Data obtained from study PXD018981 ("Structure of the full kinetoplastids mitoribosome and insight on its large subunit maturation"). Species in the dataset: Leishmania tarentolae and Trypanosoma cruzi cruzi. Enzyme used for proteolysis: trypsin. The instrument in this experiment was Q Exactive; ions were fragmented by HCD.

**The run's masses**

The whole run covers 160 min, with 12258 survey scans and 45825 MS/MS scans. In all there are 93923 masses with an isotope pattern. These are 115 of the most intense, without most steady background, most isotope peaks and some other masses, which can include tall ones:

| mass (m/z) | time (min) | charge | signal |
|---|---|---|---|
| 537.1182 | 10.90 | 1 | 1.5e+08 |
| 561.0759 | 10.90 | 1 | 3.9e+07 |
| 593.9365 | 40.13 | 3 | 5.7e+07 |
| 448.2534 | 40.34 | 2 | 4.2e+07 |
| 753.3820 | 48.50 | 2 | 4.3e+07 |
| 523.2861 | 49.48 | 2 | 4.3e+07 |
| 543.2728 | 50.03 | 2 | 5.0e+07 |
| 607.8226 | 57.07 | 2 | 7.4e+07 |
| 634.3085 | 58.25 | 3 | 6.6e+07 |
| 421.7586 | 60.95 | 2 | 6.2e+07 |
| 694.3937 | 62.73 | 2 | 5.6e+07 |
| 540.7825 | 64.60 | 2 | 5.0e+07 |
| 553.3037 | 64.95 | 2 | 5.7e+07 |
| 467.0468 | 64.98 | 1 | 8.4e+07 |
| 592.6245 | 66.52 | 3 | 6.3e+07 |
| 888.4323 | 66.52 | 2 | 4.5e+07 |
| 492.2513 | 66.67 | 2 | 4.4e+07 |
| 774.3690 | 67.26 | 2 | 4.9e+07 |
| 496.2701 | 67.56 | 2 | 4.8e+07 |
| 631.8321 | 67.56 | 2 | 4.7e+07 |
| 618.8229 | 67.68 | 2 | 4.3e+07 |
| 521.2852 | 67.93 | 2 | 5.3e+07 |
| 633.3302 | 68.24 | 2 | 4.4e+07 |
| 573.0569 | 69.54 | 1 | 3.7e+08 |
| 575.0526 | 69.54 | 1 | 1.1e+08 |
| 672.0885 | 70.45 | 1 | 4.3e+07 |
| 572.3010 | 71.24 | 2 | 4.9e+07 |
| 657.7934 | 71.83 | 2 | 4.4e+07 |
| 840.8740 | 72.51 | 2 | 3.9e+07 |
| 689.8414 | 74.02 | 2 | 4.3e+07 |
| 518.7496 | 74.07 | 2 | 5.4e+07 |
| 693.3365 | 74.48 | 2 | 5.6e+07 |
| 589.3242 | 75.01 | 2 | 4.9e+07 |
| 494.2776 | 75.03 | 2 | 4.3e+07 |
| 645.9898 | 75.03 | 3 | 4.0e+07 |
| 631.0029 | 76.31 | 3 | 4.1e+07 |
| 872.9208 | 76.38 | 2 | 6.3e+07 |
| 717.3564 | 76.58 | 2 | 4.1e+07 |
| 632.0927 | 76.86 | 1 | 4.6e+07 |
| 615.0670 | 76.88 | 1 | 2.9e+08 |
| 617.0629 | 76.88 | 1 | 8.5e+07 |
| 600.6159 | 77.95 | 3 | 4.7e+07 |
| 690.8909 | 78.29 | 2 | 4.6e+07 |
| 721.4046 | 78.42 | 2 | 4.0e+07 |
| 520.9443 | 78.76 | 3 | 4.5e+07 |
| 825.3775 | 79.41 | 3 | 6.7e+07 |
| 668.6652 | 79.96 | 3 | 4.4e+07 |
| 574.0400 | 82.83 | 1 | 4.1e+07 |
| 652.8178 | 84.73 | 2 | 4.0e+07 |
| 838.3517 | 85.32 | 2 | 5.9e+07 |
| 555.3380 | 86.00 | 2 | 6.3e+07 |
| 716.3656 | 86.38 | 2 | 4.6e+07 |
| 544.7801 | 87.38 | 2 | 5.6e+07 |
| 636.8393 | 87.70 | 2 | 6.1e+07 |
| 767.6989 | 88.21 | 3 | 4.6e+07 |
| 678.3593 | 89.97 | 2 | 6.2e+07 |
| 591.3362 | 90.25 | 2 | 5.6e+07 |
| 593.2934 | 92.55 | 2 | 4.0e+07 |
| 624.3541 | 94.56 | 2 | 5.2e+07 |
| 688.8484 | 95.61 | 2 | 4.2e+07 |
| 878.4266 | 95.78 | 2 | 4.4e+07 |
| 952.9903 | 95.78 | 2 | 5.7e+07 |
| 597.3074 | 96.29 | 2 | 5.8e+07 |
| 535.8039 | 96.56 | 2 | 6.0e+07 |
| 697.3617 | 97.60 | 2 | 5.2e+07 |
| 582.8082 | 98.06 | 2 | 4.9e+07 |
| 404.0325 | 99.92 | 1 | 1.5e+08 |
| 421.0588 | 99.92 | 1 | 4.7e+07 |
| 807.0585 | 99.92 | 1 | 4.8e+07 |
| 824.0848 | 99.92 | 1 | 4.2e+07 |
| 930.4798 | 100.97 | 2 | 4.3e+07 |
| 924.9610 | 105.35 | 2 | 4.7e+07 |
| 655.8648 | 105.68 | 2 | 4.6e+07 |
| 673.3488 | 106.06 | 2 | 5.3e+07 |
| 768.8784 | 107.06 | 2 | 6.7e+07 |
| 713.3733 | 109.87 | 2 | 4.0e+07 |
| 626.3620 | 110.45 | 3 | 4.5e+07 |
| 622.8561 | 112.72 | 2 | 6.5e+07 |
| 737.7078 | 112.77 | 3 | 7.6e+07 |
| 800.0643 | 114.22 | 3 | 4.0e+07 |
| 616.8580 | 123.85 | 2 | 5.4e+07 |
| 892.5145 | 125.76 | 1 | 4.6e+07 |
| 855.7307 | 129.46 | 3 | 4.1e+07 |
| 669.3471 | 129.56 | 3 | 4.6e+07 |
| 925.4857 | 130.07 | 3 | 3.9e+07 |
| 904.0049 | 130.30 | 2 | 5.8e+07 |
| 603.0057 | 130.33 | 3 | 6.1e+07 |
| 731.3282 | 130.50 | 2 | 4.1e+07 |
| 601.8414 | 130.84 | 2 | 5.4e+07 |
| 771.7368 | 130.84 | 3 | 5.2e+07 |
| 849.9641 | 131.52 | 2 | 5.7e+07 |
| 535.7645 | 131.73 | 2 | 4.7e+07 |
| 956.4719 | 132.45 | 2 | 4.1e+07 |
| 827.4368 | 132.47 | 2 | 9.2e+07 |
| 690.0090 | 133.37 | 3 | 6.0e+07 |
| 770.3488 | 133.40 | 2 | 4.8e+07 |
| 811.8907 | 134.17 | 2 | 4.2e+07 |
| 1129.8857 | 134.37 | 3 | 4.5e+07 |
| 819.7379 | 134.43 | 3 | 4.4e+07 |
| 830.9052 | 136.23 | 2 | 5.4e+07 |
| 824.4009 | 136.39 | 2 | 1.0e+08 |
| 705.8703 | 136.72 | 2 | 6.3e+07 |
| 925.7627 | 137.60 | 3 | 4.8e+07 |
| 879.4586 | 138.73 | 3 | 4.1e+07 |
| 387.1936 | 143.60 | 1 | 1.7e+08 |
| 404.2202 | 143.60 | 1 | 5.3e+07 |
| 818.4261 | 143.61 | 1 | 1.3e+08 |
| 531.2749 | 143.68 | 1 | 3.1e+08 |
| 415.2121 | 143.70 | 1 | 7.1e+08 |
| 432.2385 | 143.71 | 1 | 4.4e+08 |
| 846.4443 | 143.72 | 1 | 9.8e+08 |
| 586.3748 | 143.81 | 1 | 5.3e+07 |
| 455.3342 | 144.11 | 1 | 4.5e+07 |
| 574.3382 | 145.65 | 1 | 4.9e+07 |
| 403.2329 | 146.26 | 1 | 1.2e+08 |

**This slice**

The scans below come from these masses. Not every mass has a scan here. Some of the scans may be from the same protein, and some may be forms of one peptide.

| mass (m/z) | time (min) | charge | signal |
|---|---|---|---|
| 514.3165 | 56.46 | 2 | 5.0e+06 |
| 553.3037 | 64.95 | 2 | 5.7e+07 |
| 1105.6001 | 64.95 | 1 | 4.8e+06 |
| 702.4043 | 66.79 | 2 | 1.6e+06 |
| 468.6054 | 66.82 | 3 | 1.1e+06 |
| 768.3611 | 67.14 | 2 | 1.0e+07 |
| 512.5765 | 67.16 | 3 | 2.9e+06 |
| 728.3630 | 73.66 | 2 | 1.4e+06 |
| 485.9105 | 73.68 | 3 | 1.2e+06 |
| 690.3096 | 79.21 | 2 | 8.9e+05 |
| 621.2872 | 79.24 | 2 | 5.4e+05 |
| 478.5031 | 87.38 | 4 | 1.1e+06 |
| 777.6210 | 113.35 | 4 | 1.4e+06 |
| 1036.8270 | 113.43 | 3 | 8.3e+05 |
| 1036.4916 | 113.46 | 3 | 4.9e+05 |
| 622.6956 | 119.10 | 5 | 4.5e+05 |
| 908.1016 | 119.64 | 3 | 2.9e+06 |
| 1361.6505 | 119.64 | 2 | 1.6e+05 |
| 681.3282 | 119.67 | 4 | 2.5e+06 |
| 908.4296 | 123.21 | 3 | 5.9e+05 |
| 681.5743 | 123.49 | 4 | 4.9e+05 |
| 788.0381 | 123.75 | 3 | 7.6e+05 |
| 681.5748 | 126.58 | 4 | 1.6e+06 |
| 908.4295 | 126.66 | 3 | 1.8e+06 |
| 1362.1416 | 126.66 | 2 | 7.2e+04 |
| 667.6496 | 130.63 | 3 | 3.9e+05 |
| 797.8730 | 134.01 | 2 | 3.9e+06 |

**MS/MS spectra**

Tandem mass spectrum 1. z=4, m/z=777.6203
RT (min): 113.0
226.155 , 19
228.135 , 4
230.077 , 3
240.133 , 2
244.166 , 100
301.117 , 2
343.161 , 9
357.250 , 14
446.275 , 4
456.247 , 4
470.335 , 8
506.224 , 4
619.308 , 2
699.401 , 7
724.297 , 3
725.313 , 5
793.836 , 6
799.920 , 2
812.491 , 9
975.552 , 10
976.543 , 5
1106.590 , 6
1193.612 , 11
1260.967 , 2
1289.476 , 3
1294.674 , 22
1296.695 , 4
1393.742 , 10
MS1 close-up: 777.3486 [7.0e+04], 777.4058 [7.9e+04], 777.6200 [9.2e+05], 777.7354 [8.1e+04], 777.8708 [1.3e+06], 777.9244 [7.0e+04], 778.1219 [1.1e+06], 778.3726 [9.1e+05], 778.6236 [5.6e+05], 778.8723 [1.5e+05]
Ion assignments:
m/z 226.155: y2-H2O
m/z 228.135: internal QV
m/z 230.077: b3
m/z 244.166: y2
m/z 343.161: internal LND
m/z 357.250: y3
m/z 456.247: internal LNDL
m/z 470.335: y4
m/z 506.224: internal YLND
m/z 699.401: y6
m/z 725.313: b15 2+
m/z 793.836: b16 2+
m/z 812.491: y7
m/z 975.552: y8
m/z 1106.590: y9
m/z 1193.612: y10
m/z 1294.674: y11
m/z 1393.742: y12
Candidates, best first: {"GGDRGFRGDGSTDNGHQVTSMYLNDLLPK": "90%"}
Protein: Uncharacterized protein (LtaPh_0503500, A0A640K7X8)

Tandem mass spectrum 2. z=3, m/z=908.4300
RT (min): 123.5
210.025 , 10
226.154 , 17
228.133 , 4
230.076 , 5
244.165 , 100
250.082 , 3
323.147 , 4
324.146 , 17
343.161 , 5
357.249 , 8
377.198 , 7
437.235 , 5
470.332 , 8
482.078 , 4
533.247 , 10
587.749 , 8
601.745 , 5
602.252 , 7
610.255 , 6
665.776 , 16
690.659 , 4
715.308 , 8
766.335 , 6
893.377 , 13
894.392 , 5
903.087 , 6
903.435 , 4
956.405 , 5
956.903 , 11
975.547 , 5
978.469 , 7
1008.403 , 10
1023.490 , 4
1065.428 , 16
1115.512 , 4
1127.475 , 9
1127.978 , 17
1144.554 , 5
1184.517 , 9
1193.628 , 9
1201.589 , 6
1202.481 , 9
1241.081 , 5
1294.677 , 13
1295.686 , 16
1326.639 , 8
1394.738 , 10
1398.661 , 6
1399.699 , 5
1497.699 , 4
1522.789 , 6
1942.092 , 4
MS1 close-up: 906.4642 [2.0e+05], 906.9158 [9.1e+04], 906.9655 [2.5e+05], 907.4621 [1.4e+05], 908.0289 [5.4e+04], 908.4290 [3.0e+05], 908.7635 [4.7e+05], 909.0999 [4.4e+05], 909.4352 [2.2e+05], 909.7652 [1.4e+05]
Compared with scan 1, the neutral mass is about 384.18 Da lighter. Shared peaks include that scan's y2, y3, y4, y8, y10 and y11. Shifted by that mass, divided by the ion's charge: scan 1's b16 2+ to 601.745 (b12 2+ here).
Ion assignments:
m/z 226.154: y2-H2O
m/z 228.133: internal QV
m/z 230.076: internal ND
m/z 244.165: y2
m/z 323.147: internal GHQ
m/z 343.161: internal LND
m/z 357.249: y3
m/z 470.332: y4
m/z 533.247: b5
m/z 601.745: b12 2+
m/z 602.252: b12 2+ 13C
m/z 665.776: b13 2+
m/z 715.308: b14 2+
m/z 893.377: b9
m/z 956.405: b18 2+
m/z 975.547: y8
m/z 1008.403: b10
m/z 1065.428: b11
m/z 1127.475: b21 2+
m/z 1127.978: b21 2+ 13C
m/z 1193.628: y10
m/z 1202.481: b12
m/z 1294.677: y11
m/z 1295.686: y11 13C
Candidates, best first: {"GFRGDGSTDN[+0.9840]GHQVTSMYLNDLLPK": "98%"}
Protein: Uncharacterized protein (LtaPh_0503500, A0A640K7X8)

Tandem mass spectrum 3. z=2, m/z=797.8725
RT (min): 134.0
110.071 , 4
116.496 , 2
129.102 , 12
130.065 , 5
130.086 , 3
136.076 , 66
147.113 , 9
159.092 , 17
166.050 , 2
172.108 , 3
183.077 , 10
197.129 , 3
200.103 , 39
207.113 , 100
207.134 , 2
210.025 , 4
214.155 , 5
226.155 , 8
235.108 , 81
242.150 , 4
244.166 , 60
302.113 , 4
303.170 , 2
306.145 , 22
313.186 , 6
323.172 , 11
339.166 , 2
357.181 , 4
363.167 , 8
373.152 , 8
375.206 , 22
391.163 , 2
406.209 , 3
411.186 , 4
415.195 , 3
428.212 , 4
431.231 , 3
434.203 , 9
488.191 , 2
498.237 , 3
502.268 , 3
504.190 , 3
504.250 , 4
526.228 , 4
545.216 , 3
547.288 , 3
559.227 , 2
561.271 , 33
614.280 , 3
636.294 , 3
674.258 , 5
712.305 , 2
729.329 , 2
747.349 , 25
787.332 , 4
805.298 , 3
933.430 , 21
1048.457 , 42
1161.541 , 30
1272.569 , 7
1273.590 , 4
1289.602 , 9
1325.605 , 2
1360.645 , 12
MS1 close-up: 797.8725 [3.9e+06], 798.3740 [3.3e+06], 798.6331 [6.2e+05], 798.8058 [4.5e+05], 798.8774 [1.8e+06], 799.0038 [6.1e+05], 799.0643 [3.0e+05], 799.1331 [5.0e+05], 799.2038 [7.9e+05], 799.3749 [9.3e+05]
Ion assignments:
m/z 129.102: y1-H2O
m/z 130.086: y1-NH3
m/z 136.076: immonium Y
m/z 147.113: y1
m/z 159.092: immonium W
m/z 172.108: internal AQ-CO
m/z 200.103: internal AQ
m/z 207.113: a2
m/z 214.155: internal QL-CO
m/z 226.155: y2-H2O
m/z 235.108: b2
m/z 242.150: internal QL
m/z 244.166: y2
m/z 302.113: internal DW
m/z 306.145: b3
m/z 313.186: internal AQL
m/z 363.167: internal YAQ
m/z 373.152: internal WGE
m/z 375.206: y3
m/z 406.209: a4
m/z 415.195: internal LDW
m/z 428.212: internal AQLD
m/z 434.203: b4
m/z 488.191: internal DWW
m/z 504.190: internal WGEM
m/z 504.250: y4
m/z 545.216: internal DWWG
m/z 547.288: b5
m/z 559.227: internal WWGE
m/z 561.271: y5
m/z 636.294: y10-H2O 2+
m/z 747.349: y6
m/z 933.430: y7
m/z 1048.457: y8
m/z 1161.541: y9
m/z 1272.569: y10-NH3
m/z 1289.602: y10
m/z 1360.645: y11
Candidates, best first: {"AYAQLDWWGEMPK": "99%"}
Protein: Uncharacterized protein (LtaPh_0503500, A0A640K7X8)

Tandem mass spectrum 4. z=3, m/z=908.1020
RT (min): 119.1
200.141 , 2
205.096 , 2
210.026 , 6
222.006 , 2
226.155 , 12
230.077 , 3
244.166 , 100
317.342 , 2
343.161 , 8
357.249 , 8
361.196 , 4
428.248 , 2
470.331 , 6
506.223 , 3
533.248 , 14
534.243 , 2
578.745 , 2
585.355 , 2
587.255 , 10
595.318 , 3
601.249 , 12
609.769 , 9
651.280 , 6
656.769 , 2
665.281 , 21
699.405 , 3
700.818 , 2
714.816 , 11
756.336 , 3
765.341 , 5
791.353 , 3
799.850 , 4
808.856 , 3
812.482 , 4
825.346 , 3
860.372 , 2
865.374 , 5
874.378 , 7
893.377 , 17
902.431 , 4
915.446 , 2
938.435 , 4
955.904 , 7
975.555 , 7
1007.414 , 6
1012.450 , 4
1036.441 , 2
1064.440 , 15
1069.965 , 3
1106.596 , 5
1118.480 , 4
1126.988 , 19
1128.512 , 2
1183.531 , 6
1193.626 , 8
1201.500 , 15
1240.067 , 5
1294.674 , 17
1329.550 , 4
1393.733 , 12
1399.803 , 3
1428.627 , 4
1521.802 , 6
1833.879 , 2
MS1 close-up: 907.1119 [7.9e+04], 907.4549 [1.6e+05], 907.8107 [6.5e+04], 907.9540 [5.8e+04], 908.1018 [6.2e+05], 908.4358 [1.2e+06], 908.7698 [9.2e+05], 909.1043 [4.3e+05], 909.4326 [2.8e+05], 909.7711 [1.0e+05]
Relative to scan 2, this peptide measures about 0.98 Da lighter. The peaks in common include scan 2's b5, b9, y2, y3, y4, y8, y10 and y11. Moved by the same mass, divided by the ion's charge: scan 2's b10 to 1007.414, b11 to 1064.440, b12 to 1201.500, b12 2+ to 601.249, b13 2+ to 665.281.
Ion assignments:
m/z 205.096: b2
m/z 226.155: y2-H2O
m/z 230.077: internal DN
m/z 244.166: y2
m/z 343.161: internal LND
m/z 357.249: y3
m/z 361.196: b3
m/z 470.331: y4
m/z 506.223: internal YLND
m/z 533.248: b5
m/z 585.355: y5
m/z 601.249: b12 2+
m/z 656.769: b13-NH3 2+
m/z 665.281: b13 2+
m/z 699.405: y6
m/z 714.816: b14 2+
m/z 756.336: b15-H2O 2+
m/z 765.341: b15 2+
m/z 799.850: b16-H2O 2+
m/z 808.856: b16 2+
m/z 812.482: y7
m/z 865.374: b17-H2O 2+
m/z 874.378: b17 2+
m/z 893.377: b9
m/z 902.431: prec-NH3 3+
m/z 955.904: b18 2+
m/z 975.555: y8
m/z 1007.414: b10
m/z 1012.450: b19 2+
m/z 1036.441: a11
m/z 1064.440: b11
m/z 1106.596: y9
m/z 1118.480: b21-NH3 2+
m/z 1126.988: b21 2+
m/z 1183.531: b22 2+
m/z 1193.626: y10
m/z 1201.500: b12
m/z 1240.067: b23 2+
m/z 1294.674: y11
m/z 1329.550: b13
m/z 1393.733: y12
m/z 1428.627: b14
m/z 1521.802: y13
Candidates, best first: {"GFRGDGSTDNGHQVTSMYLNDLLPK": "99%"}
Protein: Uncharacterized protein (LtaPh_0503500, A0A640K7X8)

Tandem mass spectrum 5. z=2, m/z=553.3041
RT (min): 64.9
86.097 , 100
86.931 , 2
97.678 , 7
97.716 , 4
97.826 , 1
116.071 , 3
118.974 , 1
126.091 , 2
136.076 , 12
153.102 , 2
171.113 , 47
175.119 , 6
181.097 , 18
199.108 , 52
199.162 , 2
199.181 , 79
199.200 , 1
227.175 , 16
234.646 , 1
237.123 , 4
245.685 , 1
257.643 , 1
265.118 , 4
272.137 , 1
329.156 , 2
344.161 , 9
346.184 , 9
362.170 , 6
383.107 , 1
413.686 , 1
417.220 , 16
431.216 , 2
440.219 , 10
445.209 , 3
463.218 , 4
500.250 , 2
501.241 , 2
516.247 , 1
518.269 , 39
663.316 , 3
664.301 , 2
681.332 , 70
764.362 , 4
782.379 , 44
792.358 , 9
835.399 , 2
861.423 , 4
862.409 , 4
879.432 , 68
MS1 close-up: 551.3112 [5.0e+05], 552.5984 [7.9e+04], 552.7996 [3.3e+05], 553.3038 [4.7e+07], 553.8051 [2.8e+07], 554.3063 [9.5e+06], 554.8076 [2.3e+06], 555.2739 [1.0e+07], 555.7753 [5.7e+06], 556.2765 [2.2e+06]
Ion assignments:
m/z 86.097: immonium L/I
m/z 136.076: immonium Y
m/z 171.113: internal PT-CO
m/z 175.119: y1
m/z 181.097: internal PT-H2O
m/z 199.108: internal PT
m/z 199.181: a2
m/z 227.175: b2
m/z 237.123: internal TY-CO
m/z 265.118: internal TY
m/z 272.137: y2-NH3
m/z 329.156: y3-NH3
m/z 344.161: internal PTY-H2O
m/z 346.184: y3
m/z 362.170: internal PTY
m/z 417.220: y4
m/z 431.216: y8-H2O 2+
m/z 440.219: y8 2+
m/z 463.218: internal PTYT
m/z 501.241: y5-NH3
m/z 518.269: y5
m/z 663.316: y6-H2O
m/z 664.301: y6-NH3
m/z 681.332: y6
m/z 764.362: y7-H2O
m/z 782.379: y7
m/z 861.423: y8-H2O
m/z 862.409: y8-NH3
m/z 879.432: y8
Candidates, best first: {"LLPTYTAGNR": "99%"}
Protein: Uncharacterized protein (LtaPh_0503500, A0A640K7X8)

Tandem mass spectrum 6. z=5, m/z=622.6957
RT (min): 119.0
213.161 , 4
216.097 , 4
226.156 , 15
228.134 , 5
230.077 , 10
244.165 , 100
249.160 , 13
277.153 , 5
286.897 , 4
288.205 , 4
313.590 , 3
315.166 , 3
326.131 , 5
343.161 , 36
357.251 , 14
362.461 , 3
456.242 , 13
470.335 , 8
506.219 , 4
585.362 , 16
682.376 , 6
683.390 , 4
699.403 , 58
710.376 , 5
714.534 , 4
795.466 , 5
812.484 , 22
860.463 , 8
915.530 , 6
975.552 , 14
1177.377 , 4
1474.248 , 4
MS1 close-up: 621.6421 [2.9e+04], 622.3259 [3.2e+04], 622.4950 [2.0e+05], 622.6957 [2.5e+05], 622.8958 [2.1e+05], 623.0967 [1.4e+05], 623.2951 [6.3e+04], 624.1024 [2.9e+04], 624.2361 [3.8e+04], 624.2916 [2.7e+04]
Ion assignments:
m/z 226.156: y2-H2O
m/z 228.134: internal QV
m/z 230.077: b3
m/z 244.165: y2
m/z 249.160: internal YL-CO
m/z 277.153: internal YL
m/z 343.161: internal LND
m/z 357.251: y3
m/z 456.242: internal LNDL
m/z 470.335: y4
m/z 585.362: y5
m/z 682.376: y6-NH3
m/z 699.403: y6
m/z 795.466: y7-NH3
m/z 812.484: y7
m/z 975.552: y8
Candidates, best first: {"GGDRGFRGDGSTDN[+0.9840]GHQVTSMYLNDLLPK selected as M+1": "85%", "other": "15%"}
Protein: Uncharacterized protein (LtaPh_0503500, A0A640K7X8)

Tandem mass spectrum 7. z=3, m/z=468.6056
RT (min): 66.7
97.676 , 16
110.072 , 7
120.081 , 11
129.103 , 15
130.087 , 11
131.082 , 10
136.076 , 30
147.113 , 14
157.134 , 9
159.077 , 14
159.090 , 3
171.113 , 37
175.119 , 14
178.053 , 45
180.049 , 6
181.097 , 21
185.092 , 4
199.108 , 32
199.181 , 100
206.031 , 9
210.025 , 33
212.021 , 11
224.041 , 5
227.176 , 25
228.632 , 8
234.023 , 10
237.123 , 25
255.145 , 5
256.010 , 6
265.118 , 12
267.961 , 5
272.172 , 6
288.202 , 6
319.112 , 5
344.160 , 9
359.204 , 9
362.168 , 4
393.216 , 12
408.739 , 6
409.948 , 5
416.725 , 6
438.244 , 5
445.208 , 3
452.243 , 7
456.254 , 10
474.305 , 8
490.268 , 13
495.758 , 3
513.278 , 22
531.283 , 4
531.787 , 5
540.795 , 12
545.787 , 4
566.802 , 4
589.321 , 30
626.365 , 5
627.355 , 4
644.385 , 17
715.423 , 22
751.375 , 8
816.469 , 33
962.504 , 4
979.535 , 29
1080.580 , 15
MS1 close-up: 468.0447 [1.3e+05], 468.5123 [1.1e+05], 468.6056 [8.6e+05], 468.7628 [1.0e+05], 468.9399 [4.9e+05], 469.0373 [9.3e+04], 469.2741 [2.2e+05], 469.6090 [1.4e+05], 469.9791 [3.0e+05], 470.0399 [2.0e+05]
Relative to scan 5, this peptide measures about 298.20 Da heavier. The peaks in common include scan 5's b2. Moved by the same mass: scan 5's y3 to 644.385 (y6 here), y4 to 715.423 (y7 here), y5 to 816.469 (y8 here), y6 to 979.535 (y9 here), y7 to 1080.580 (y10 here).
Ion assignments:
m/z 129.103: y1-H2O
m/z 130.087: y1-NH3
m/z 136.076: immonium Y
m/z 147.113: y1
m/z 171.113: internal GL
m/z 181.097: internal PT-H2O
m/z 199.108: internal PT
m/z 199.181: a2
m/z 227.176: b2
m/z 237.123: internal TY-CO
m/z 265.118: internal TY
m/z 344.160: internal TAGN
m/z 393.216: y11 3+
m/z 408.739: y8 2+
m/z 490.268: y9 2+
m/z 531.787: y10-H2O 2+
m/z 540.795: y10 2+
m/z 589.321: y11 2+
m/z 627.355: y6-NH3
m/z 644.385: y6
m/z 715.423: y7
m/z 816.469: y8
m/z 962.504: y9-NH3
m/z 979.535: y9
m/z 1080.580: y10
Candidates, best first: {"LLPTYTAGNRGLK": "99%"}
Protein: Uncharacterized protein (LtaPh_0503500, A0A640K7X8)

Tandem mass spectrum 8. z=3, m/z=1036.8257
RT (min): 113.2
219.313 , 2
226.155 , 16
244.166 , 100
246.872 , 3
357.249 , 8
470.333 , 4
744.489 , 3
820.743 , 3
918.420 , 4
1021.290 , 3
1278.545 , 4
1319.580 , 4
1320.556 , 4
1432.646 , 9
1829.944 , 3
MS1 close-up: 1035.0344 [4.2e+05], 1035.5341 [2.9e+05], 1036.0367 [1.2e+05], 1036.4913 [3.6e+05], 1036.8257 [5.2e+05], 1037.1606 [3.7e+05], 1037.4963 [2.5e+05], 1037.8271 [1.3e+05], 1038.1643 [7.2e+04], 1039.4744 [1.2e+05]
Ion assignments:
m/z 226.155: y2-H2O
m/z 244.166: y2
m/z 357.249: y3
m/z 470.333: y4
m/z 918.420: b9
m/z 1278.545: b13
m/z 1319.580: b25 2+
m/z 1432.646: b27 2+
Candidates, best first: {"GGDRGFRGDGSTDNGHQVTSMYLNDLLPK selected as M+1": "60%", "other": "40%"}
Protein: Uncharacterized protein (LtaPh_0503500, A0A640K7X8), if the peptide is right

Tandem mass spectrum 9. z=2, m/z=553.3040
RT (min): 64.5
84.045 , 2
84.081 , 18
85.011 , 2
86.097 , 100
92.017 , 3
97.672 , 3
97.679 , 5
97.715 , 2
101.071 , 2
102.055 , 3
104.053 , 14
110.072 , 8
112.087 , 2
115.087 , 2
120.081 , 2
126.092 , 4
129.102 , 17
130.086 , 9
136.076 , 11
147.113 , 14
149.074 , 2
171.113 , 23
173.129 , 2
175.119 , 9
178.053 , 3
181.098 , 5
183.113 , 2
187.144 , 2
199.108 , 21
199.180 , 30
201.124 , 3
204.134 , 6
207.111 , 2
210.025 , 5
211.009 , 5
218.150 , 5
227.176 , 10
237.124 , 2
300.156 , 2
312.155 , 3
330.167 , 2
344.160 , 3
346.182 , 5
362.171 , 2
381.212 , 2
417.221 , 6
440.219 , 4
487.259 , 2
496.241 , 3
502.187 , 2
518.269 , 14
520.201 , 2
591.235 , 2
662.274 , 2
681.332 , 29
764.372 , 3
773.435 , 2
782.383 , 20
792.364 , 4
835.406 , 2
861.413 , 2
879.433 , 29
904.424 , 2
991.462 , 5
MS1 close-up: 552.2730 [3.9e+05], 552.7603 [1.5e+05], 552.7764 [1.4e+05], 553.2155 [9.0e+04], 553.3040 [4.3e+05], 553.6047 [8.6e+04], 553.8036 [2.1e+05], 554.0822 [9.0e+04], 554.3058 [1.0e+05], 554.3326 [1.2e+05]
Same precursor as scan 5 and at about the same time. Recurring here: that scan's y1, y3, y4, y5, y6, y7, y8 and y8 2+.
Ion assignments:
m/z 86.097: immonium L/I
m/z 112.087: immonium R-NH3
m/z 136.076: immonium Y
m/z 171.113: internal PT-CO
m/z 175.119: y1
m/z 181.098: internal PT-H2O
m/z 199.108: internal PT
m/z 199.180: a2
m/z 227.176: b2
m/z 344.160: internal PTY-H2O
m/z 346.182: y3
m/z 362.171: internal PTY
m/z 417.221: y4
m/z 440.219: y8 2+
m/z 518.269: y5
m/z 681.332: y6
m/z 764.372: y7-H2O
m/z 782.383: y7
m/z 879.433: y8
Candidates, best first: {"LLPTYTAGNR": "99%"}
Protein: Uncharacterized protein (LtaPh_0503500, A0A640K7X8)

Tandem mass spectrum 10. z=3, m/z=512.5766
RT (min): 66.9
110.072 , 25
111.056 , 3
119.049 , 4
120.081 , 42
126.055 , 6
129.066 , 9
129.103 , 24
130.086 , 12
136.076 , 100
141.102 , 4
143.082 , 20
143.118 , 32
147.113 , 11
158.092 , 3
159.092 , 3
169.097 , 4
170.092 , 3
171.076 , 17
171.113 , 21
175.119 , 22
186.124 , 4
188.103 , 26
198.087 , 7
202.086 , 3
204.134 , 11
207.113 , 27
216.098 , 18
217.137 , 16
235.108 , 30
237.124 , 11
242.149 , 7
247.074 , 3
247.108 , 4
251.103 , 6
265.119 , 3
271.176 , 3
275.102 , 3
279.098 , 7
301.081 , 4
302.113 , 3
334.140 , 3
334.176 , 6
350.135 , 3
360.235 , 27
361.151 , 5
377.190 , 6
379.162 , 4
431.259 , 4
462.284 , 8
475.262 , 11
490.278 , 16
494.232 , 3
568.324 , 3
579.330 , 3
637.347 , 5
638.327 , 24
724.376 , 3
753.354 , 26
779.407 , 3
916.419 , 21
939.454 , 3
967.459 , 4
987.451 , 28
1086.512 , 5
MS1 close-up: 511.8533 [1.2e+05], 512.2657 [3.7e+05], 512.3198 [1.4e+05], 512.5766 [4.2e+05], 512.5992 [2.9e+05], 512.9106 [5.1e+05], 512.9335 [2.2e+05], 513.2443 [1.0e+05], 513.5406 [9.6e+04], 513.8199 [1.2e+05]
Ion assignments:
m/z 136.076: immonium Y
m/z 143.118: internal AV-CO
m/z 158.092: y1-NH3
m/z 171.113: internal AV
m/z 175.119: y1
m/z 186.124: internal GK
m/z 188.103: a2
m/z 198.087: b2-H2O
m/z 207.113: internal YA-CO
m/z 216.098: b2
m/z 235.108: internal YA
m/z 237.124: internal TY-CO
m/z 242.149: internal AVA
m/z 247.108: internal TY-H2O
m/z 251.103: internal YD-CO
m/z 265.119: internal TY
m/z 279.098: internal YD
m/z 334.176: internal YAV
m/z 350.135: internal AYD
m/z 360.235: y3
m/z 361.151: b3-H2O
m/z 379.162: b3
m/z 475.262: y4
m/z 494.232: y8 2+
m/z 638.327: y5
m/z 753.354: y6
m/z 916.419: y7
m/z 987.451: y8
m/z 1086.512: y9
Candidates, best first: {"NTYAVAYDYDGKR": "99%"}
Protein: Uncharacterized protein (LtaPh_0503500, A0A640K7X8)
Probably mixed in: RYGIFSNEHNIGK, 3+, precursor 512.26. Ions: y1 147.113, y2 204.134, b3 377.190, y4 431.259, b4 490.278, y5 568.324, b5 637.347, b6 724.376, b8 967.459

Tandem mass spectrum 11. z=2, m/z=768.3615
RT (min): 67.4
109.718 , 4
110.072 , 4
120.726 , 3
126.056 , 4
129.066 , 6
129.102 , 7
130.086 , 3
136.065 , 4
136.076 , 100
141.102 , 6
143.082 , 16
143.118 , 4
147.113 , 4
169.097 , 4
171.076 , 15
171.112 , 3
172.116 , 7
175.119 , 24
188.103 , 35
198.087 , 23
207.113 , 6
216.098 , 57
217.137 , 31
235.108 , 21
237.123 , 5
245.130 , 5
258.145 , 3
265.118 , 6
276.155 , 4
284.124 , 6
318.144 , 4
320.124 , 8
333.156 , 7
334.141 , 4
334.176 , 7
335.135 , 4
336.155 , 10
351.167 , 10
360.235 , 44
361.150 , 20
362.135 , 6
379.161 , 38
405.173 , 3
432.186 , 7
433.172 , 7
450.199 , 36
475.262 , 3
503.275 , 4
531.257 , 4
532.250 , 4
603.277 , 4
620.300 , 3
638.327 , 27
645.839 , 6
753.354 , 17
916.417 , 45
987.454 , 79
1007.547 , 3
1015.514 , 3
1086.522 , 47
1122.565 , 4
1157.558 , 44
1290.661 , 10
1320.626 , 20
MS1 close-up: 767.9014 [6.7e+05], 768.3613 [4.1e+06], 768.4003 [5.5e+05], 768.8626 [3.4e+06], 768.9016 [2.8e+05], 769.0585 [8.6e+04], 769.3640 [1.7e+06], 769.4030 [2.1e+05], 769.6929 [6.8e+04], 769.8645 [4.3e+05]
The same neutral mass as scan 10, in a different charge state. Shared peaks include scan 10's y1, y3, y4, y5, y6, y7, y8 and y9.
Ion assignments:
m/z 136.076: immonium Y
m/z 143.118: internal AV-CO
m/z 171.112: internal AV
m/z 175.119: y1
m/z 188.103: a2
m/z 198.087: b2-H2O
m/z 207.113: internal YA-CO
m/z 216.098: b2
m/z 235.108: internal YA
m/z 237.123: internal TY-CO
m/z 265.118: internal TY
m/z 318.144: internal TYA-H2O
m/z 334.176: internal YAV
m/z 336.155: internal TYA
m/z 351.167: a3
m/z 360.235: y3
m/z 361.150: b3-H2O
m/z 362.135: b3-NH3
m/z 379.161: b3
m/z 432.186: b4-H2O
m/z 433.172: b4-NH3
m/z 450.199: b4
m/z 475.262: y4
m/z 531.257: b5-H2O
m/z 603.277: b6-NH3
m/z 620.300: b6
m/z 638.327: y5
m/z 753.354: y6
m/z 916.417: y7
m/z 987.454: y8
m/z 1086.522: y9
m/z 1157.558: y10
m/z 1320.626: y11
Candidates, best first: {"NTYAVAYDYDGKR": "99%"}
Protein: Uncharacterized protein (LtaPh_0503500, A0A640K7X8)

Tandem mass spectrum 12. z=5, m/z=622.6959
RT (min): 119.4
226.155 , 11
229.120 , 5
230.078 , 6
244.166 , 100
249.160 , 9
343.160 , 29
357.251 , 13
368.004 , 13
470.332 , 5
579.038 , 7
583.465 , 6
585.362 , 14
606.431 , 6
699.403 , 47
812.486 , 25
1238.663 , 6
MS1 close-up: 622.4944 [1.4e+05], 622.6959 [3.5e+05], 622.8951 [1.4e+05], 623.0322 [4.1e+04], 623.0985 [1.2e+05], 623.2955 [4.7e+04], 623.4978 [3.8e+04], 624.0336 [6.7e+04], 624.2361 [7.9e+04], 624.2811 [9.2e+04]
Ion assignments:
m/z 226.155: y2-H2O
m/z 229.120: internal DL
m/z 230.078: b3
m/z 244.166: y2
m/z 343.160: internal LND
m/z 357.251: y3
m/z 470.332: y4
m/z 585.362: y5
m/z 699.403: y6
m/z 812.486: y7
Candidates, best first: {"GGDRGFRGDGSTDN[+0.9840]GHQVTSMYLNDLLPK selected as M+1": "85%", "other": "15%"}
Protein: Uncharacterized protein (LtaPh_0503500, A0A640K7X8)

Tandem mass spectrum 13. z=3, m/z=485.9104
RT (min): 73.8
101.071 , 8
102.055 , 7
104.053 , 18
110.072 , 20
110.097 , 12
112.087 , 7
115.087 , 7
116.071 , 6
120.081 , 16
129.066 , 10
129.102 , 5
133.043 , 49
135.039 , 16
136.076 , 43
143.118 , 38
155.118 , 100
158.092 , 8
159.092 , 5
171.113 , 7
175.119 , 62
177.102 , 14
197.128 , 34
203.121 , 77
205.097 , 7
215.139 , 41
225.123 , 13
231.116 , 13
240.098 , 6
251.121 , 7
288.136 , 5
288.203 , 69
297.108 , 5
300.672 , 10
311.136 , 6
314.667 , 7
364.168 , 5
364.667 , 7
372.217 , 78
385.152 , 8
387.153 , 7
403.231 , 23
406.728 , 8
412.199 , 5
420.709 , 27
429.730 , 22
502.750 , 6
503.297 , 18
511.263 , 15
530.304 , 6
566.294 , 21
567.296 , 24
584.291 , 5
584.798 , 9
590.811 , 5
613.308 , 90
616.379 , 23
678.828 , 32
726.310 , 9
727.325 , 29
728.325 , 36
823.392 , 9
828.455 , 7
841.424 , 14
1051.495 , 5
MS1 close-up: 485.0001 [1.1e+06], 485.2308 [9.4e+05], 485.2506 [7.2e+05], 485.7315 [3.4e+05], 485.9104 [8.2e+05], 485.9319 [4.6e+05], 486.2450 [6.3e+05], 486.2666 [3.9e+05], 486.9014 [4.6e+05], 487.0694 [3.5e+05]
Ion assignments:
m/z 101.071: immonium Q
m/z 104.053: immonium M
m/z 112.087: immonium R-NH3
m/z 120.081: immonium F
m/z 136.076: immonium Y
m/z 158.092: y1-NH3
m/z 175.119: y1
m/z 203.121: a2
m/z 231.116: b2
m/z 288.136: b3
m/z 372.217: y7 2+
m/z 429.730: y8 2+
m/z 502.750: y9-NH3 2+
m/z 511.263: y9 2+
m/z 530.304: y5
m/z 584.798: y10 2+
m/z 613.308: y11 2+
m/z 678.828: y12 2+
m/z 841.424: y8-NH3
Candidates, best first: {"VMGFYN[+0.9840]GRQGAVR": "98%"}
Protein: Uncharacterized protein (LtaPh_0503500, A0A640K7X8)

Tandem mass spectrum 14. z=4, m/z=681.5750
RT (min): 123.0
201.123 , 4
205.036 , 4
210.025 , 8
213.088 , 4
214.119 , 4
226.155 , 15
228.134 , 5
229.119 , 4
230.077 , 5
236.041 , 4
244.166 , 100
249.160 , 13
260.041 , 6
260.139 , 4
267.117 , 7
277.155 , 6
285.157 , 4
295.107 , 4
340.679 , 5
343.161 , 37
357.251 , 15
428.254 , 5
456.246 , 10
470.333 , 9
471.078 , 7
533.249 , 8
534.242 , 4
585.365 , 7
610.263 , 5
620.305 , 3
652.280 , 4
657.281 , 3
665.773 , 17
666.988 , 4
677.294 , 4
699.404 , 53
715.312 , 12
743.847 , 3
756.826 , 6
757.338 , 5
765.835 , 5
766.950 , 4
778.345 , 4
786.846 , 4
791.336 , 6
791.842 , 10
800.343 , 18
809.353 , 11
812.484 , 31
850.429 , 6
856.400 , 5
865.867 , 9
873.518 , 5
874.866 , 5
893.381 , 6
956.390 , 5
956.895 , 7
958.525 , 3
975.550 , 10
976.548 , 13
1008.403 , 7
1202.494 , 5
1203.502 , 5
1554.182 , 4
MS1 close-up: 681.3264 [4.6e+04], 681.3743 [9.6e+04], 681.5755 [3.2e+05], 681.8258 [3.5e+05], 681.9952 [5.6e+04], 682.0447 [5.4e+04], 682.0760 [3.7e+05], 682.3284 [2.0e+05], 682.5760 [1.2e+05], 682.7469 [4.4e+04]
The same neutral mass as scan 2, in a different charge state and at about the same time. Shared peaks include that scan's b12, b13 2+, b14 2+, b18 2+, y2, y3, y4 and y8.
Ion assignments:
m/z 201.123: internal VT
m/z 226.155: y2-H2O
m/z 228.134: internal QV
m/z 229.119: internal DL
m/z 230.077: internal ND
m/z 244.166: y2
m/z 249.160: internal YL-CO
m/z 277.155: internal YL
m/z 343.161: internal LND
m/z 357.251: y3
m/z 456.246: internal LNDL
m/z 470.333: y4
m/z 533.249: b5
m/z 585.365: y5
m/z 665.773: b13 2+
m/z 677.294: b7
m/z 699.404: y6
m/z 715.312: b14 2+
m/z 756.826: b15-H2O 2+
m/z 765.835: b15 2+
m/z 778.345: b8
m/z 800.343: b16-H2O 2+
m/z 809.353: b16 2+
m/z 812.484: y7
m/z 865.867: b17-H2O 2+
m/z 874.866: b17 2+
m/z 893.381: b9
m/z 956.390: b18 2+
m/z 956.895: b18 2+ 13C
m/z 958.525: y8-NH3
m/z 975.550: y8
m/z 1008.403: b10
m/z 1202.494: b12
m/z 1203.502: b12 13C
Candidates, best first: {"GFRGDGSTDN[+0.9840]GHQVTSMYLNDLLPK": "98%"}
Protein: Uncharacterized protein (LtaPh_0503500, A0A640K7X8)

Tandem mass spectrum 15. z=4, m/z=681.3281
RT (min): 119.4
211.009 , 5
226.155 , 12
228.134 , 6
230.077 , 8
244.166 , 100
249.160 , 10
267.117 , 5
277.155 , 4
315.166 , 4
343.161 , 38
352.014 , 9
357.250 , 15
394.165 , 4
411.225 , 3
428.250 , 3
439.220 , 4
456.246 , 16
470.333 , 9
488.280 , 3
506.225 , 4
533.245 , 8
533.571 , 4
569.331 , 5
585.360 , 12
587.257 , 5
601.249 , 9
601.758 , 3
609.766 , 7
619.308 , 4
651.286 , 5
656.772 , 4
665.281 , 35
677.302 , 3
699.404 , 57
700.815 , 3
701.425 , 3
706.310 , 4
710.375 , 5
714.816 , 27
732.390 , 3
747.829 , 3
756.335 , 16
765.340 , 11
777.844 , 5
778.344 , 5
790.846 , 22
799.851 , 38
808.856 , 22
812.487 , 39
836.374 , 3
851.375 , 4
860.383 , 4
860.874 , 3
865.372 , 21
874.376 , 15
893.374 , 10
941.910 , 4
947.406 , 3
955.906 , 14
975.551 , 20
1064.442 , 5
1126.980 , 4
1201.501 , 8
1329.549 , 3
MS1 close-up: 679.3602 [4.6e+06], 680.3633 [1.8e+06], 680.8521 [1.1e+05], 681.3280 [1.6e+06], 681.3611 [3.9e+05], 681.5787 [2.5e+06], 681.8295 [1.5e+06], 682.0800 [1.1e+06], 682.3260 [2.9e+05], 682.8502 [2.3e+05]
The same neutral mass as scan 4, in a different charge state and at about the same time. Recurring here: scan 4's b21 2+, y2, y3, y4, y5, y6, y7 and y8.
Ion assignments:
m/z 226.155: y2-H2O
m/z 228.134: internal QV
m/z 230.077: internal DN
m/z 244.166: y2
m/z 249.160: internal YL-CO
m/z 277.155: internal YL
m/z 343.161: internal LND
m/z 357.250: y3
m/z 456.246: internal LNDL
m/z 470.333: y4
m/z 488.280: y8 2+
m/z 506.225: internal YLND
m/z 533.245: b5
m/z 585.360: y5
m/z 601.249: b12 2+
m/z 656.772: b13-NH3 2+
m/z 665.281: b13 2+
m/z 677.302: b7
m/z 699.404: y6
m/z 714.816: b14 2+
m/z 756.335: b15-H2O 2+
m/z 765.340: b15 2+
m/z 778.344: b8
m/z 799.851: b16-H2O 2+
m/z 808.856: b16 2+
m/z 812.487: y7
m/z 865.372: b17-H2O 2+
m/z 874.376: b17 2+
m/z 893.374: b9
m/z 955.906: b18 2+
m/z 975.551: y8
m/z 1064.442: b11
m/z 1126.980: b21 2+
m/z 1201.501: b12
m/z 1329.549: b13
Candidates, best first: {"GFRGDGSTDNGHQVTSMYLNDLLPK": "99%"}
Protein: Uncharacterized protein (LtaPh_0503500, A0A640K7X8)

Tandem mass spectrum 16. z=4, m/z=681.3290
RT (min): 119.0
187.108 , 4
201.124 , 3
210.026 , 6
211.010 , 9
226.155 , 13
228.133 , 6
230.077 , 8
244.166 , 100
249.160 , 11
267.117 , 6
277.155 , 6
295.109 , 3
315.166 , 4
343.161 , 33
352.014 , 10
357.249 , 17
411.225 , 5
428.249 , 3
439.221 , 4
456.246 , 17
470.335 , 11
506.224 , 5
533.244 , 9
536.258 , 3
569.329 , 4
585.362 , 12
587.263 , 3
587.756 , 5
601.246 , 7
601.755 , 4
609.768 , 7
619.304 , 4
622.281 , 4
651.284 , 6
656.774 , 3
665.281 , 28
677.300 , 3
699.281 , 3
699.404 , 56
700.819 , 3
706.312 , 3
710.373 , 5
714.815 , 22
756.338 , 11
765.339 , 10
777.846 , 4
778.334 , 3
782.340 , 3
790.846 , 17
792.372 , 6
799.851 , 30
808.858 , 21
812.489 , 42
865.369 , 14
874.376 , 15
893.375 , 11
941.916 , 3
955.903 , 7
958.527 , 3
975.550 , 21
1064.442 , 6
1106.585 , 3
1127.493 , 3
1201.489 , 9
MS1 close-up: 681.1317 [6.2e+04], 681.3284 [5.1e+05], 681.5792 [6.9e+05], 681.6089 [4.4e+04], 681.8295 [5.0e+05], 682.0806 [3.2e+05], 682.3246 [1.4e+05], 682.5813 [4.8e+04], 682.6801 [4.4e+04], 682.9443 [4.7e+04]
The same neutral mass as scan 4, at another charge and at about the same time. Shared peaks include scan 4's y2, y3, y4, y5, y6, y7, y8 and y9.
Ion assignments:
m/z 201.124: internal VT
m/z 226.155: y2-H2O
m/z 228.133: internal QV
m/z 230.077: internal DN
m/z 244.166: y2
m/z 249.160: internal YL-CO
m/z 267.117: internal MY-CO
m/z 277.155: internal YL
m/z 295.109: internal MY
m/z 343.161: internal LND
m/z 357.249: y3
m/z 456.246: internal LNDL
m/z 470.335: y4
m/z 506.224: internal YLND
m/z 533.244: b5
m/z 585.362: y5
m/z 601.246: b12 2+
m/z 656.774: b13-NH3 2+
m/z 665.281: b13 2+
m/z 677.300: b7
m/z 699.404: y6
m/z 706.312: b14-NH3 2+
m/z 714.815: b14 2+
m/z 756.338: b15-H2O 2+
m/z 765.339: b15 2+
m/z 778.334: b8
m/z 799.851: b16-H2O 2+
m/z 808.858: b16 2+
m/z 812.489: y7
m/z 865.369: b17-H2O 2+
m/z 874.376: b17 2+
m/z 893.375: b9
m/z 955.903: b18 2+
m/z 958.527: y8-NH3
m/z 975.550: y8
m/z 1064.442: b11
m/z 1106.585: y9
m/z 1201.489: b12
Candidates, best first: {"GFRGDGSTDNGHQVTSMYLNDLLPK": "99%"}
Protein: Uncharacterized protein (LtaPh_0503500, A0A640K7X8)

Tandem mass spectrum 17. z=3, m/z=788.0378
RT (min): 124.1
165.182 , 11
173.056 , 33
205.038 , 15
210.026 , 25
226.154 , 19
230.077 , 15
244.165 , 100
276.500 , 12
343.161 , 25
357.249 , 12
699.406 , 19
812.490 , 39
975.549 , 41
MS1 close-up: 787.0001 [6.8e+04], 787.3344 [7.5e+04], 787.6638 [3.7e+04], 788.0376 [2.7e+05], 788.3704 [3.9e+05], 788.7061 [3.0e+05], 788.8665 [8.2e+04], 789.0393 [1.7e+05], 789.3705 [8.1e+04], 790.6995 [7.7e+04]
Relative to scan 15, the neutral mass is about 360.19 Da lighter. Shared peaks include scan 15's y2, y3, y6, y7 and y8. Shifted by that mass: that scan's b5 to 173.056 (b2 here).
Ion assignments:
m/z 173.056: b2
m/z 226.154: y2-H2O
m/z 230.077: b3
m/z 244.165: y2
m/z 343.161: internal LND
m/z 357.249: y3
m/z 699.406: y6
m/z 812.490: y7
m/z 975.549: y8
Candidates, best first: {"GDGSTDNGHQVTSMYLNDLLPK": "90%"}
Protein: Uncharacterized protein (LtaPh_0503500, A0A640K7X8)

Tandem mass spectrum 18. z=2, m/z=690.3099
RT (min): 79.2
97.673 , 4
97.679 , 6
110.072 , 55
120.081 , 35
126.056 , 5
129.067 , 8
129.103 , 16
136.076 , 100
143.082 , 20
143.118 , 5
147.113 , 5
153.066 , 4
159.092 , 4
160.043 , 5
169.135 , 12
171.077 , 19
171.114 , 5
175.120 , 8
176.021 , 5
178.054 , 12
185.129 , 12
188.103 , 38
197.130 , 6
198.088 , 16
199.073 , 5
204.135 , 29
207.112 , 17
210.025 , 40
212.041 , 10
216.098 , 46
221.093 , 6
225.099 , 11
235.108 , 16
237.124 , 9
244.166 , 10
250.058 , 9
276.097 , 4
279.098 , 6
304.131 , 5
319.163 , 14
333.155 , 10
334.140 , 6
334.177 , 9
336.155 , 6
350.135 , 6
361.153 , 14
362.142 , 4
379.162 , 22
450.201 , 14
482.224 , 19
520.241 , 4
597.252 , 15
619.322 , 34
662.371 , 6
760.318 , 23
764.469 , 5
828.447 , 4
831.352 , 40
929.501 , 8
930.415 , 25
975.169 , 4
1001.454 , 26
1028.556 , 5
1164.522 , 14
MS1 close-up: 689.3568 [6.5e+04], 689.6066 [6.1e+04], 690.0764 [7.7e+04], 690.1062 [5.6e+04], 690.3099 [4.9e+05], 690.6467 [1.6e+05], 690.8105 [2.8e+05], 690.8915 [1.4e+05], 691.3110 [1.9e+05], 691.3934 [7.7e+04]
Against scan 10, this peptide measures about 156.10 Da lighter. Shared peaks include that scan's b2 and b3. Moved by the same mass: that scan's y3 to 204.135 (y2 here), y4 to 319.163 (y3 here), y5 to 482.224 (y4 here), y6 to 597.252 (y5 here), y7 to 760.318 (y6 here).
Ion assignments:
m/z 129.103: y1-H2O
m/z 136.076: immonium Y
m/z 143.118: internal AV-CO
m/z 147.113: y1
m/z 171.114: internal AV
m/z 188.103: a2
m/z 198.088: b2-H2O
m/z 199.073: b2-NH3
m/z 204.135: y2
m/z 207.112: internal YA-CO
m/z 216.098: b2
m/z 235.108: internal YA
m/z 279.098: internal YD
m/z 319.163: y3
m/z 334.177: internal YAV
m/z 336.155: internal TYA
m/z 350.135: internal AYD
m/z 361.153: b3-H2O
m/z 379.162: b3
m/z 450.201: b4
m/z 482.224: y4
m/z 597.252: y5
m/z 760.318: y6
m/z 831.352: y7
m/z 930.415: y8
m/z 1001.454: y9
m/z 1164.522: y10
Candidates, best first: {"NTYAVAYDYDGK": "99%"}
Protein: Uncharacterized protein (LtaPh_0503500, A0A640K7X8)

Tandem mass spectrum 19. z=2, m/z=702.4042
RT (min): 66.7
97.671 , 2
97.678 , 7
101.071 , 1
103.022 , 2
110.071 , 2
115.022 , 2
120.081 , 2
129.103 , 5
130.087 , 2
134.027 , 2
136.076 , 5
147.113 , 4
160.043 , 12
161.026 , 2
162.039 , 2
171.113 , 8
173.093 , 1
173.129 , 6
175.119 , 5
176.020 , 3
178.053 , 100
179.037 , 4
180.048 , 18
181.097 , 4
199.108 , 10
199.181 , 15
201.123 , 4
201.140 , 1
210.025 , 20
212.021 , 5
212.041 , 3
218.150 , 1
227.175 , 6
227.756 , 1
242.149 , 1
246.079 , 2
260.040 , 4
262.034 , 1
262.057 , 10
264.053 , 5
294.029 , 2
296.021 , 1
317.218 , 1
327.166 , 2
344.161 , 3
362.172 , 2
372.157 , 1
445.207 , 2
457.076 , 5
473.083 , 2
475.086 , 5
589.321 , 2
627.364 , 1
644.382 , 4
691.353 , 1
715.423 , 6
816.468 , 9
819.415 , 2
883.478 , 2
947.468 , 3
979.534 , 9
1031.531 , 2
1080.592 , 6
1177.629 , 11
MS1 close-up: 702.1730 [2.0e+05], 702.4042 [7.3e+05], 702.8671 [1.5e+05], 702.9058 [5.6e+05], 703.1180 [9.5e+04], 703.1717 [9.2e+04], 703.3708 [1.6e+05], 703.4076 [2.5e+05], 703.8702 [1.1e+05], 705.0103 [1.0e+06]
The same neutral mass as scan 7, at another charge and at about the same time. Shared peaks include that scan's b2, y1, y6, y7, y8, y9, y10 and y11 2+.
Ion assignments:
m/z 129.103: y1-H2O
m/z 130.087: y1-NH3
m/z 136.076: immonium Y
m/z 147.113: y1
m/z 199.181: a2
m/z 227.175: b2
m/z 317.218: y3
m/z 344.161: internal PTY-H2O
m/z 362.172: internal PTY
m/z 589.321: y11 2+
m/z 627.364: y6-NH3
m/z 644.382: y6
m/z 715.423: y7
m/z 816.468: y8
m/z 979.534: y9
m/z 1080.592: y10
m/z 1177.629: y11
Candidates, best first: {"LLPTYTAGNRGLK": "99%"}
Protein: Uncharacterized protein (LtaPh_0503500, A0A640K7X8)

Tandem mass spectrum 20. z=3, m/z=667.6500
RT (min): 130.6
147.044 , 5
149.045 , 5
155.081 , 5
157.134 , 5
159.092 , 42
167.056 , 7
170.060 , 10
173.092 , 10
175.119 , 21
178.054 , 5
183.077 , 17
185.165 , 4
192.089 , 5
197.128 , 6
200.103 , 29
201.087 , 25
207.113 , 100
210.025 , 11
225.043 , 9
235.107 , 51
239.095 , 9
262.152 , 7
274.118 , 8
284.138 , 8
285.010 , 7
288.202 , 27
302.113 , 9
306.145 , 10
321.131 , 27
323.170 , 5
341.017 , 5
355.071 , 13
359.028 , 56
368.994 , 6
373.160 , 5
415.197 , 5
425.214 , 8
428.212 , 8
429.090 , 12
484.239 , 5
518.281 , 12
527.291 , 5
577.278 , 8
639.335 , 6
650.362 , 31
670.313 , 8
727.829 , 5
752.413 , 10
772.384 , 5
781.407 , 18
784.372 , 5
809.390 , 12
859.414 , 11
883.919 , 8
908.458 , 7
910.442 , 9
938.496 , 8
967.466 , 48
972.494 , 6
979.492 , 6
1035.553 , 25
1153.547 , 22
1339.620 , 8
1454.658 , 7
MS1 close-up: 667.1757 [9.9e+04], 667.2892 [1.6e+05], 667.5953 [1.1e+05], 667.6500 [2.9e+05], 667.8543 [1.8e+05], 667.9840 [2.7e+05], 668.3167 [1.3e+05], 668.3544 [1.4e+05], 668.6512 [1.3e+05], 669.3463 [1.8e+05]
Relative to scan 3, the neutral mass is about 406.20 Da heavier. Shared peaks include that scan's b2 and b3. Shifted by that mass: that scan's y2 to 650.362 (y5 here), y3 to 781.407 (y6 here), y4 to 910.442 (y7 here), y5 to 967.466 (y8 here), y6 to 1153.547 (y9 here).
Ion assignments:
m/z 159.092: immonium W
m/z 175.119: y1
m/z 200.103: internal AQ
m/z 207.113: a2
m/z 235.107: b2
m/z 262.152: y2
m/z 274.118: internal DW-CO
m/z 302.113: internal DW
m/z 306.145: b3
m/z 415.197: internal LDW
m/z 425.214: y3
m/z 428.212: internal AQLD
m/z 484.239: y8 2+
m/z 577.278: y9 2+
m/z 650.362: y5
m/z 670.313: y10 2+
m/z 727.829: y11 2+
m/z 781.407: y6
m/z 784.372: y12 2+
m/z 883.919: y14 2+
m/z 910.442: y7
m/z 967.466: y8
m/z 1153.547: y9
m/z 1339.620: y10
m/z 1454.658: y11
Candidates, best first: {"AYAQLDWWGEMPKYSR": "99%"}
Protein: Uncharacterized protein (LtaPh_0503500, A0A640K7X8)

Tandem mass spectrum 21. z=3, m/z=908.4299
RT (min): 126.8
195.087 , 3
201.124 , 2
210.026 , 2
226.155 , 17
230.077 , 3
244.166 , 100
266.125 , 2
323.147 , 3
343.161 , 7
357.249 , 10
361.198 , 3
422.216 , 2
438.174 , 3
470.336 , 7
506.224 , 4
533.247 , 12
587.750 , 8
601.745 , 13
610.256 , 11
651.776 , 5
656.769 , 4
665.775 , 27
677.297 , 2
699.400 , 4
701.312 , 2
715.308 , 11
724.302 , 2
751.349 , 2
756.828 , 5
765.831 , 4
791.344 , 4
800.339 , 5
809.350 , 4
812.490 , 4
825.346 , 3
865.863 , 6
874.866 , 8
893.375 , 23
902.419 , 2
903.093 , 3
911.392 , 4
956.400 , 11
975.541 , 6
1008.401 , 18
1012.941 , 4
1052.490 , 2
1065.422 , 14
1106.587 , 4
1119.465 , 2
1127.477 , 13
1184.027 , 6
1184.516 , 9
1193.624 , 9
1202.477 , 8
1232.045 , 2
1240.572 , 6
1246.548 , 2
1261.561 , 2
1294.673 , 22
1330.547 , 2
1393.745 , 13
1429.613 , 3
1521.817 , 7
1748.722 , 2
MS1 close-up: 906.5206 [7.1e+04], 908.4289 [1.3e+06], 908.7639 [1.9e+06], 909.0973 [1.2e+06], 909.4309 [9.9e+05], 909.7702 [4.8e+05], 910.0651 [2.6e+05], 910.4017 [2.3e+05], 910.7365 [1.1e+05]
Same precursor as scan 2, but 3 min later. Shared peaks include that scan's b18 2+, b21 2+, y2, y3, y4, y8, y10 and y11.
Ion assignments:
m/z 195.087: internal GH
m/z 201.124: internal VT
m/z 226.155: y2-H2O
m/z 230.077: internal ND
m/z 244.166: y2
m/z 266.125: internal HQ
m/z 323.147: internal GHQ
m/z 343.161: internal LND
m/z 357.249: y3
m/z 361.198: b3
m/z 422.216: internal GHQV
m/z 438.174: internal N[+0.9840]GHQ
m/z 470.336: y4
m/z 506.224: internal YLND
m/z 533.247: b5
m/z 601.745: b12 2+
m/z 656.769: b13-H2O 2+
m/z 665.775: b13 2+
m/z 677.297: b7
m/z 699.400: y6
m/z 715.308: b14 2+
m/z 756.828: b15-H2O 2+
m/z 765.831: b15 2+
m/z 800.339: b16-H2O 2+
m/z 809.350: b16 2+
m/z 812.490: y7
m/z 865.863: b17-H2O 2+
m/z 874.866: b17 2+
m/z 893.375: b9
m/z 902.419: prec-H2O 3+
m/z 956.400: b18 2+
m/z 975.541: y8
m/z 1008.401: b10
m/z 1012.941: b19 2+
m/z 1065.422: b11
m/z 1106.587: y9
m/z 1127.477: b21 2+
m/z 1184.027: b22 2+
m/z 1193.624: y10
m/z 1202.477: b12
m/z 1232.045: b23-NH3 2+
m/z 1240.572: b23 2+
m/z 1294.673: y11
m/z 1330.547: b13
m/z 1393.745: y12
m/z 1429.613: b14
m/z 1748.722: b17
Candidates, best first: {"GFRGDGSTDN[+0.9840]GHQVTSMYLNDLLPK": "99%"}
Protein: Uncharacterized protein (LtaPh_0503500, A0A640K7X8)

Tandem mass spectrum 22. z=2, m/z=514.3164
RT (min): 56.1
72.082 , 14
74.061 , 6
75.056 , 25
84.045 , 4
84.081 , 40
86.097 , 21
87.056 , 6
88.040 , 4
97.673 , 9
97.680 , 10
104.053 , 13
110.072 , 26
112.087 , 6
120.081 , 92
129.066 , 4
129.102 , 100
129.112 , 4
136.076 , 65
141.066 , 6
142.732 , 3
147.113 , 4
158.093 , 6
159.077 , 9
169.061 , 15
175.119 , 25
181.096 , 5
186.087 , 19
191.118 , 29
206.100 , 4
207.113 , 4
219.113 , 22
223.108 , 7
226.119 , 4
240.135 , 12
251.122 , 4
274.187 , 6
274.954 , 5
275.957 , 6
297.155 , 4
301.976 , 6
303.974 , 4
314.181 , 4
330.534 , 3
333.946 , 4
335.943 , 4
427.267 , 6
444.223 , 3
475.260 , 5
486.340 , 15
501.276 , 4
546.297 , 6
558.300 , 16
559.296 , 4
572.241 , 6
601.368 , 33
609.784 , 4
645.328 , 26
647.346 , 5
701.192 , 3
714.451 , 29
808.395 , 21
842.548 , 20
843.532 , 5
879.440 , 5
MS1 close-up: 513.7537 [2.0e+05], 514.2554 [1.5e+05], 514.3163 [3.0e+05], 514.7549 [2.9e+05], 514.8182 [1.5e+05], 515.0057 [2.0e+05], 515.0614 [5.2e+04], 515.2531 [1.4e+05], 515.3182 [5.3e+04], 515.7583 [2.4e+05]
Ion assignments:
m/z 72.082: immonium V
m/z 84.045: immonium Q-NH3
m/z 84.081: immonium K-NH3
m/z 86.097: immonium L/I
m/z 88.040: immonium D
m/z 112.087: immonium R-NH3
m/z 129.112: immonium R
m/z 158.093: a2
m/z 169.061: b2-NH3
m/z 175.119: y1
m/z 186.087: b2
m/z 274.187: y2
m/z 297.155: b3-NH3
m/z 314.181: b3
m/z 427.267: b4
m/z 486.340: y4
m/z 601.368: y5
m/z 714.451: y6
m/z 842.548: y7
Candidates, best first: {"GQKIDLVVR": "99%"}
Protein: Uncharacterized protein (LtaPh_0503500, A0A640K7X8)
Probably mixed in: DANRDDKNVLMHTASVNR, 4+, precursor 514.75. Ions: y4 475.260, y5 546.297, b5 572.241, y6 647.346

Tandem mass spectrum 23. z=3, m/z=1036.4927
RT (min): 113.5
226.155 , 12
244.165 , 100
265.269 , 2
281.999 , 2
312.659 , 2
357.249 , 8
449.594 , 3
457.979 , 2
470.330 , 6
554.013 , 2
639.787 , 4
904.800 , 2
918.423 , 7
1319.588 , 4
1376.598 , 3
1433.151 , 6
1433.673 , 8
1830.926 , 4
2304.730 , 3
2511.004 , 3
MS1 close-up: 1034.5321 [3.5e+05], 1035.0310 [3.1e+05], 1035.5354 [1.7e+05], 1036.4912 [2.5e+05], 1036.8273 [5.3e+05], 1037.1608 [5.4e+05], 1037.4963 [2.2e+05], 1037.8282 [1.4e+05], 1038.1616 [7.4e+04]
Same neutral mass as scan 1, at another charge. Recurring here: that scan's y2, y3 and y4.
Ion assignments:
m/z 226.155: y2-H2O
m/z 244.165: y2
m/z 357.249: y3
m/z 470.330: y4
m/z 639.787: b13 2+
m/z 918.423: b9
m/z 1319.588: b25 2+
Candidates, best first: {"GGDRGFRGDGSTDNGHQVTSMYLNDLLPK": "60%", "other": "40%"}
Protein: Uncharacterized protein (LtaPh_0503500, A0A640K7X8), if the peptide is right

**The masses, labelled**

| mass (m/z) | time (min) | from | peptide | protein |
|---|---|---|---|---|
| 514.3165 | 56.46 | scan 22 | GQKIDLVVR | Uncharacterized protein (A0A640K7X8) |
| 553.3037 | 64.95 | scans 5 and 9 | LLPTYTAGNR | Uncharacterized protein (A0A640K7X8) |
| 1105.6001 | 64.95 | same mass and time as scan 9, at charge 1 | LLPTYTAGNR | Uncharacterized protein (A0A640K7X8) |
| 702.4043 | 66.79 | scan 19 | LLPTYTAGNRGLK | Uncharacterized protein (A0A640K7X8) |
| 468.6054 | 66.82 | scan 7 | LLPTYTAGNRGLK | Uncharacterized protein (A0A640K7X8) |
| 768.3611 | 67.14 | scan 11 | NTYAVAYDYDGKR | Uncharacterized protein (A0A640K7X8) |
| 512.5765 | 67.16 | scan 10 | NTYAVAYDYDGKR | Uncharacterized protein (A0A640K7X8) |
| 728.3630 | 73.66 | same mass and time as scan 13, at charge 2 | VMGFYN[+0.9840]GRQGAVR | Uncharacterized protein (A0A640K7X8) |
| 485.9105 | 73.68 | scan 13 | VMGFYN[+0.9840]GRQGAVR | Uncharacterized protein (A0A640K7X8) |
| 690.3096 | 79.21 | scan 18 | NTYAVAYDYDGK | Uncharacterized protein (A0A640K7X8) |
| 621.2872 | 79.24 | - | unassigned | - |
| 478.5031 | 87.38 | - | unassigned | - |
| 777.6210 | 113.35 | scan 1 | GGDRGFRGDGSTDNGHQVTSMYLNDLLPK | Uncharacterized protein (A0A640K7X8) |
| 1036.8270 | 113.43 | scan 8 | GGDRGFRGDGSTDNGHQVTSMYLNDLLPK selected as M+1 (uncertain) | Uncharacterized protein (A0A640K7X8), if the peptide is right |
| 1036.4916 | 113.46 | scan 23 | GGDRGFRGDGSTDNGHQVTSMYLNDLLPK (uncertain) | Uncharacterized protein (A0A640K7X8), if the peptide is right |
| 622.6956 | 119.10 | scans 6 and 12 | GGDRGFRGDGSTDN[+0.9840]GHQVTSMYLNDLLPK selected as M+1 | Uncharacterized protein (A0A640K7X8) |
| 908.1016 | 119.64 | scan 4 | GFRGDGSTDNGHQVTSMYLNDLLPK | Uncharacterized protein (A0A640K7X8) |
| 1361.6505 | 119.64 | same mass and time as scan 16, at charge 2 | GFRGDGSTDNGHQVTSMYLNDLLPK | Uncharacterized protein (A0A640K7X8) |
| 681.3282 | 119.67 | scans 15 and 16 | GFRGDGSTDNGHQVTSMYLNDLLPK | Uncharacterized protein (A0A640K7X8) |
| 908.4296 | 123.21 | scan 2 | GFRGDGSTDN[+0.9840]GHQVTSMYLNDLLPK | Uncharacterized protein (A0A640K7X8) |
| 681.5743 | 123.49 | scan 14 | GFRGDGSTDN[+0.9840]GHQVTSMYLNDLLPK | Uncharacterized protein (A0A640K7X8) |
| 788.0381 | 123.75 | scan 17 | GDGSTDNGHQVTSMYLNDLLPK | Uncharacterized protein (A0A640K7X8) |
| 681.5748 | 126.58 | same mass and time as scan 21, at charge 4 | GFRGDGSTDN[+0.9840]GHQVTSMYLNDLLPK | Uncharacterized protein (A0A640K7X8) |
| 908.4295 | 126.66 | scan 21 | GFRGDGSTDN[+0.9840]GHQVTSMYLNDLLPK | Uncharacterized protein (A0A640K7X8) |
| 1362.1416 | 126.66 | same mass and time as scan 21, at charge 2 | GFRGDGSTDN[+0.9840]GHQVTSMYLNDLLPK | Uncharacterized protein (A0A640K7X8) |
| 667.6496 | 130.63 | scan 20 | AYAQLDWWGEMPKYSR | Uncharacterized protein (A0A640K7X8) |
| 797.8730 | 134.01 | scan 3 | AYAQLDWWGEMPK | Uncharacterized protein (A0A640K7X8) |

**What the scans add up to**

- Scans 1, 2, 3, 4, 5, 6, 7, 9, 10, 11, 12, 13, 14, 15, 16, 17, 18, 19, 20, 21 and 22: 11 peptides of Uncharacterized protein (LtaPh_0503500, A0A640K7X8). These scans cover residues 224-239, 252-306 and 321-342 of its 375 residues. Scans 8 and 23 may belong here too.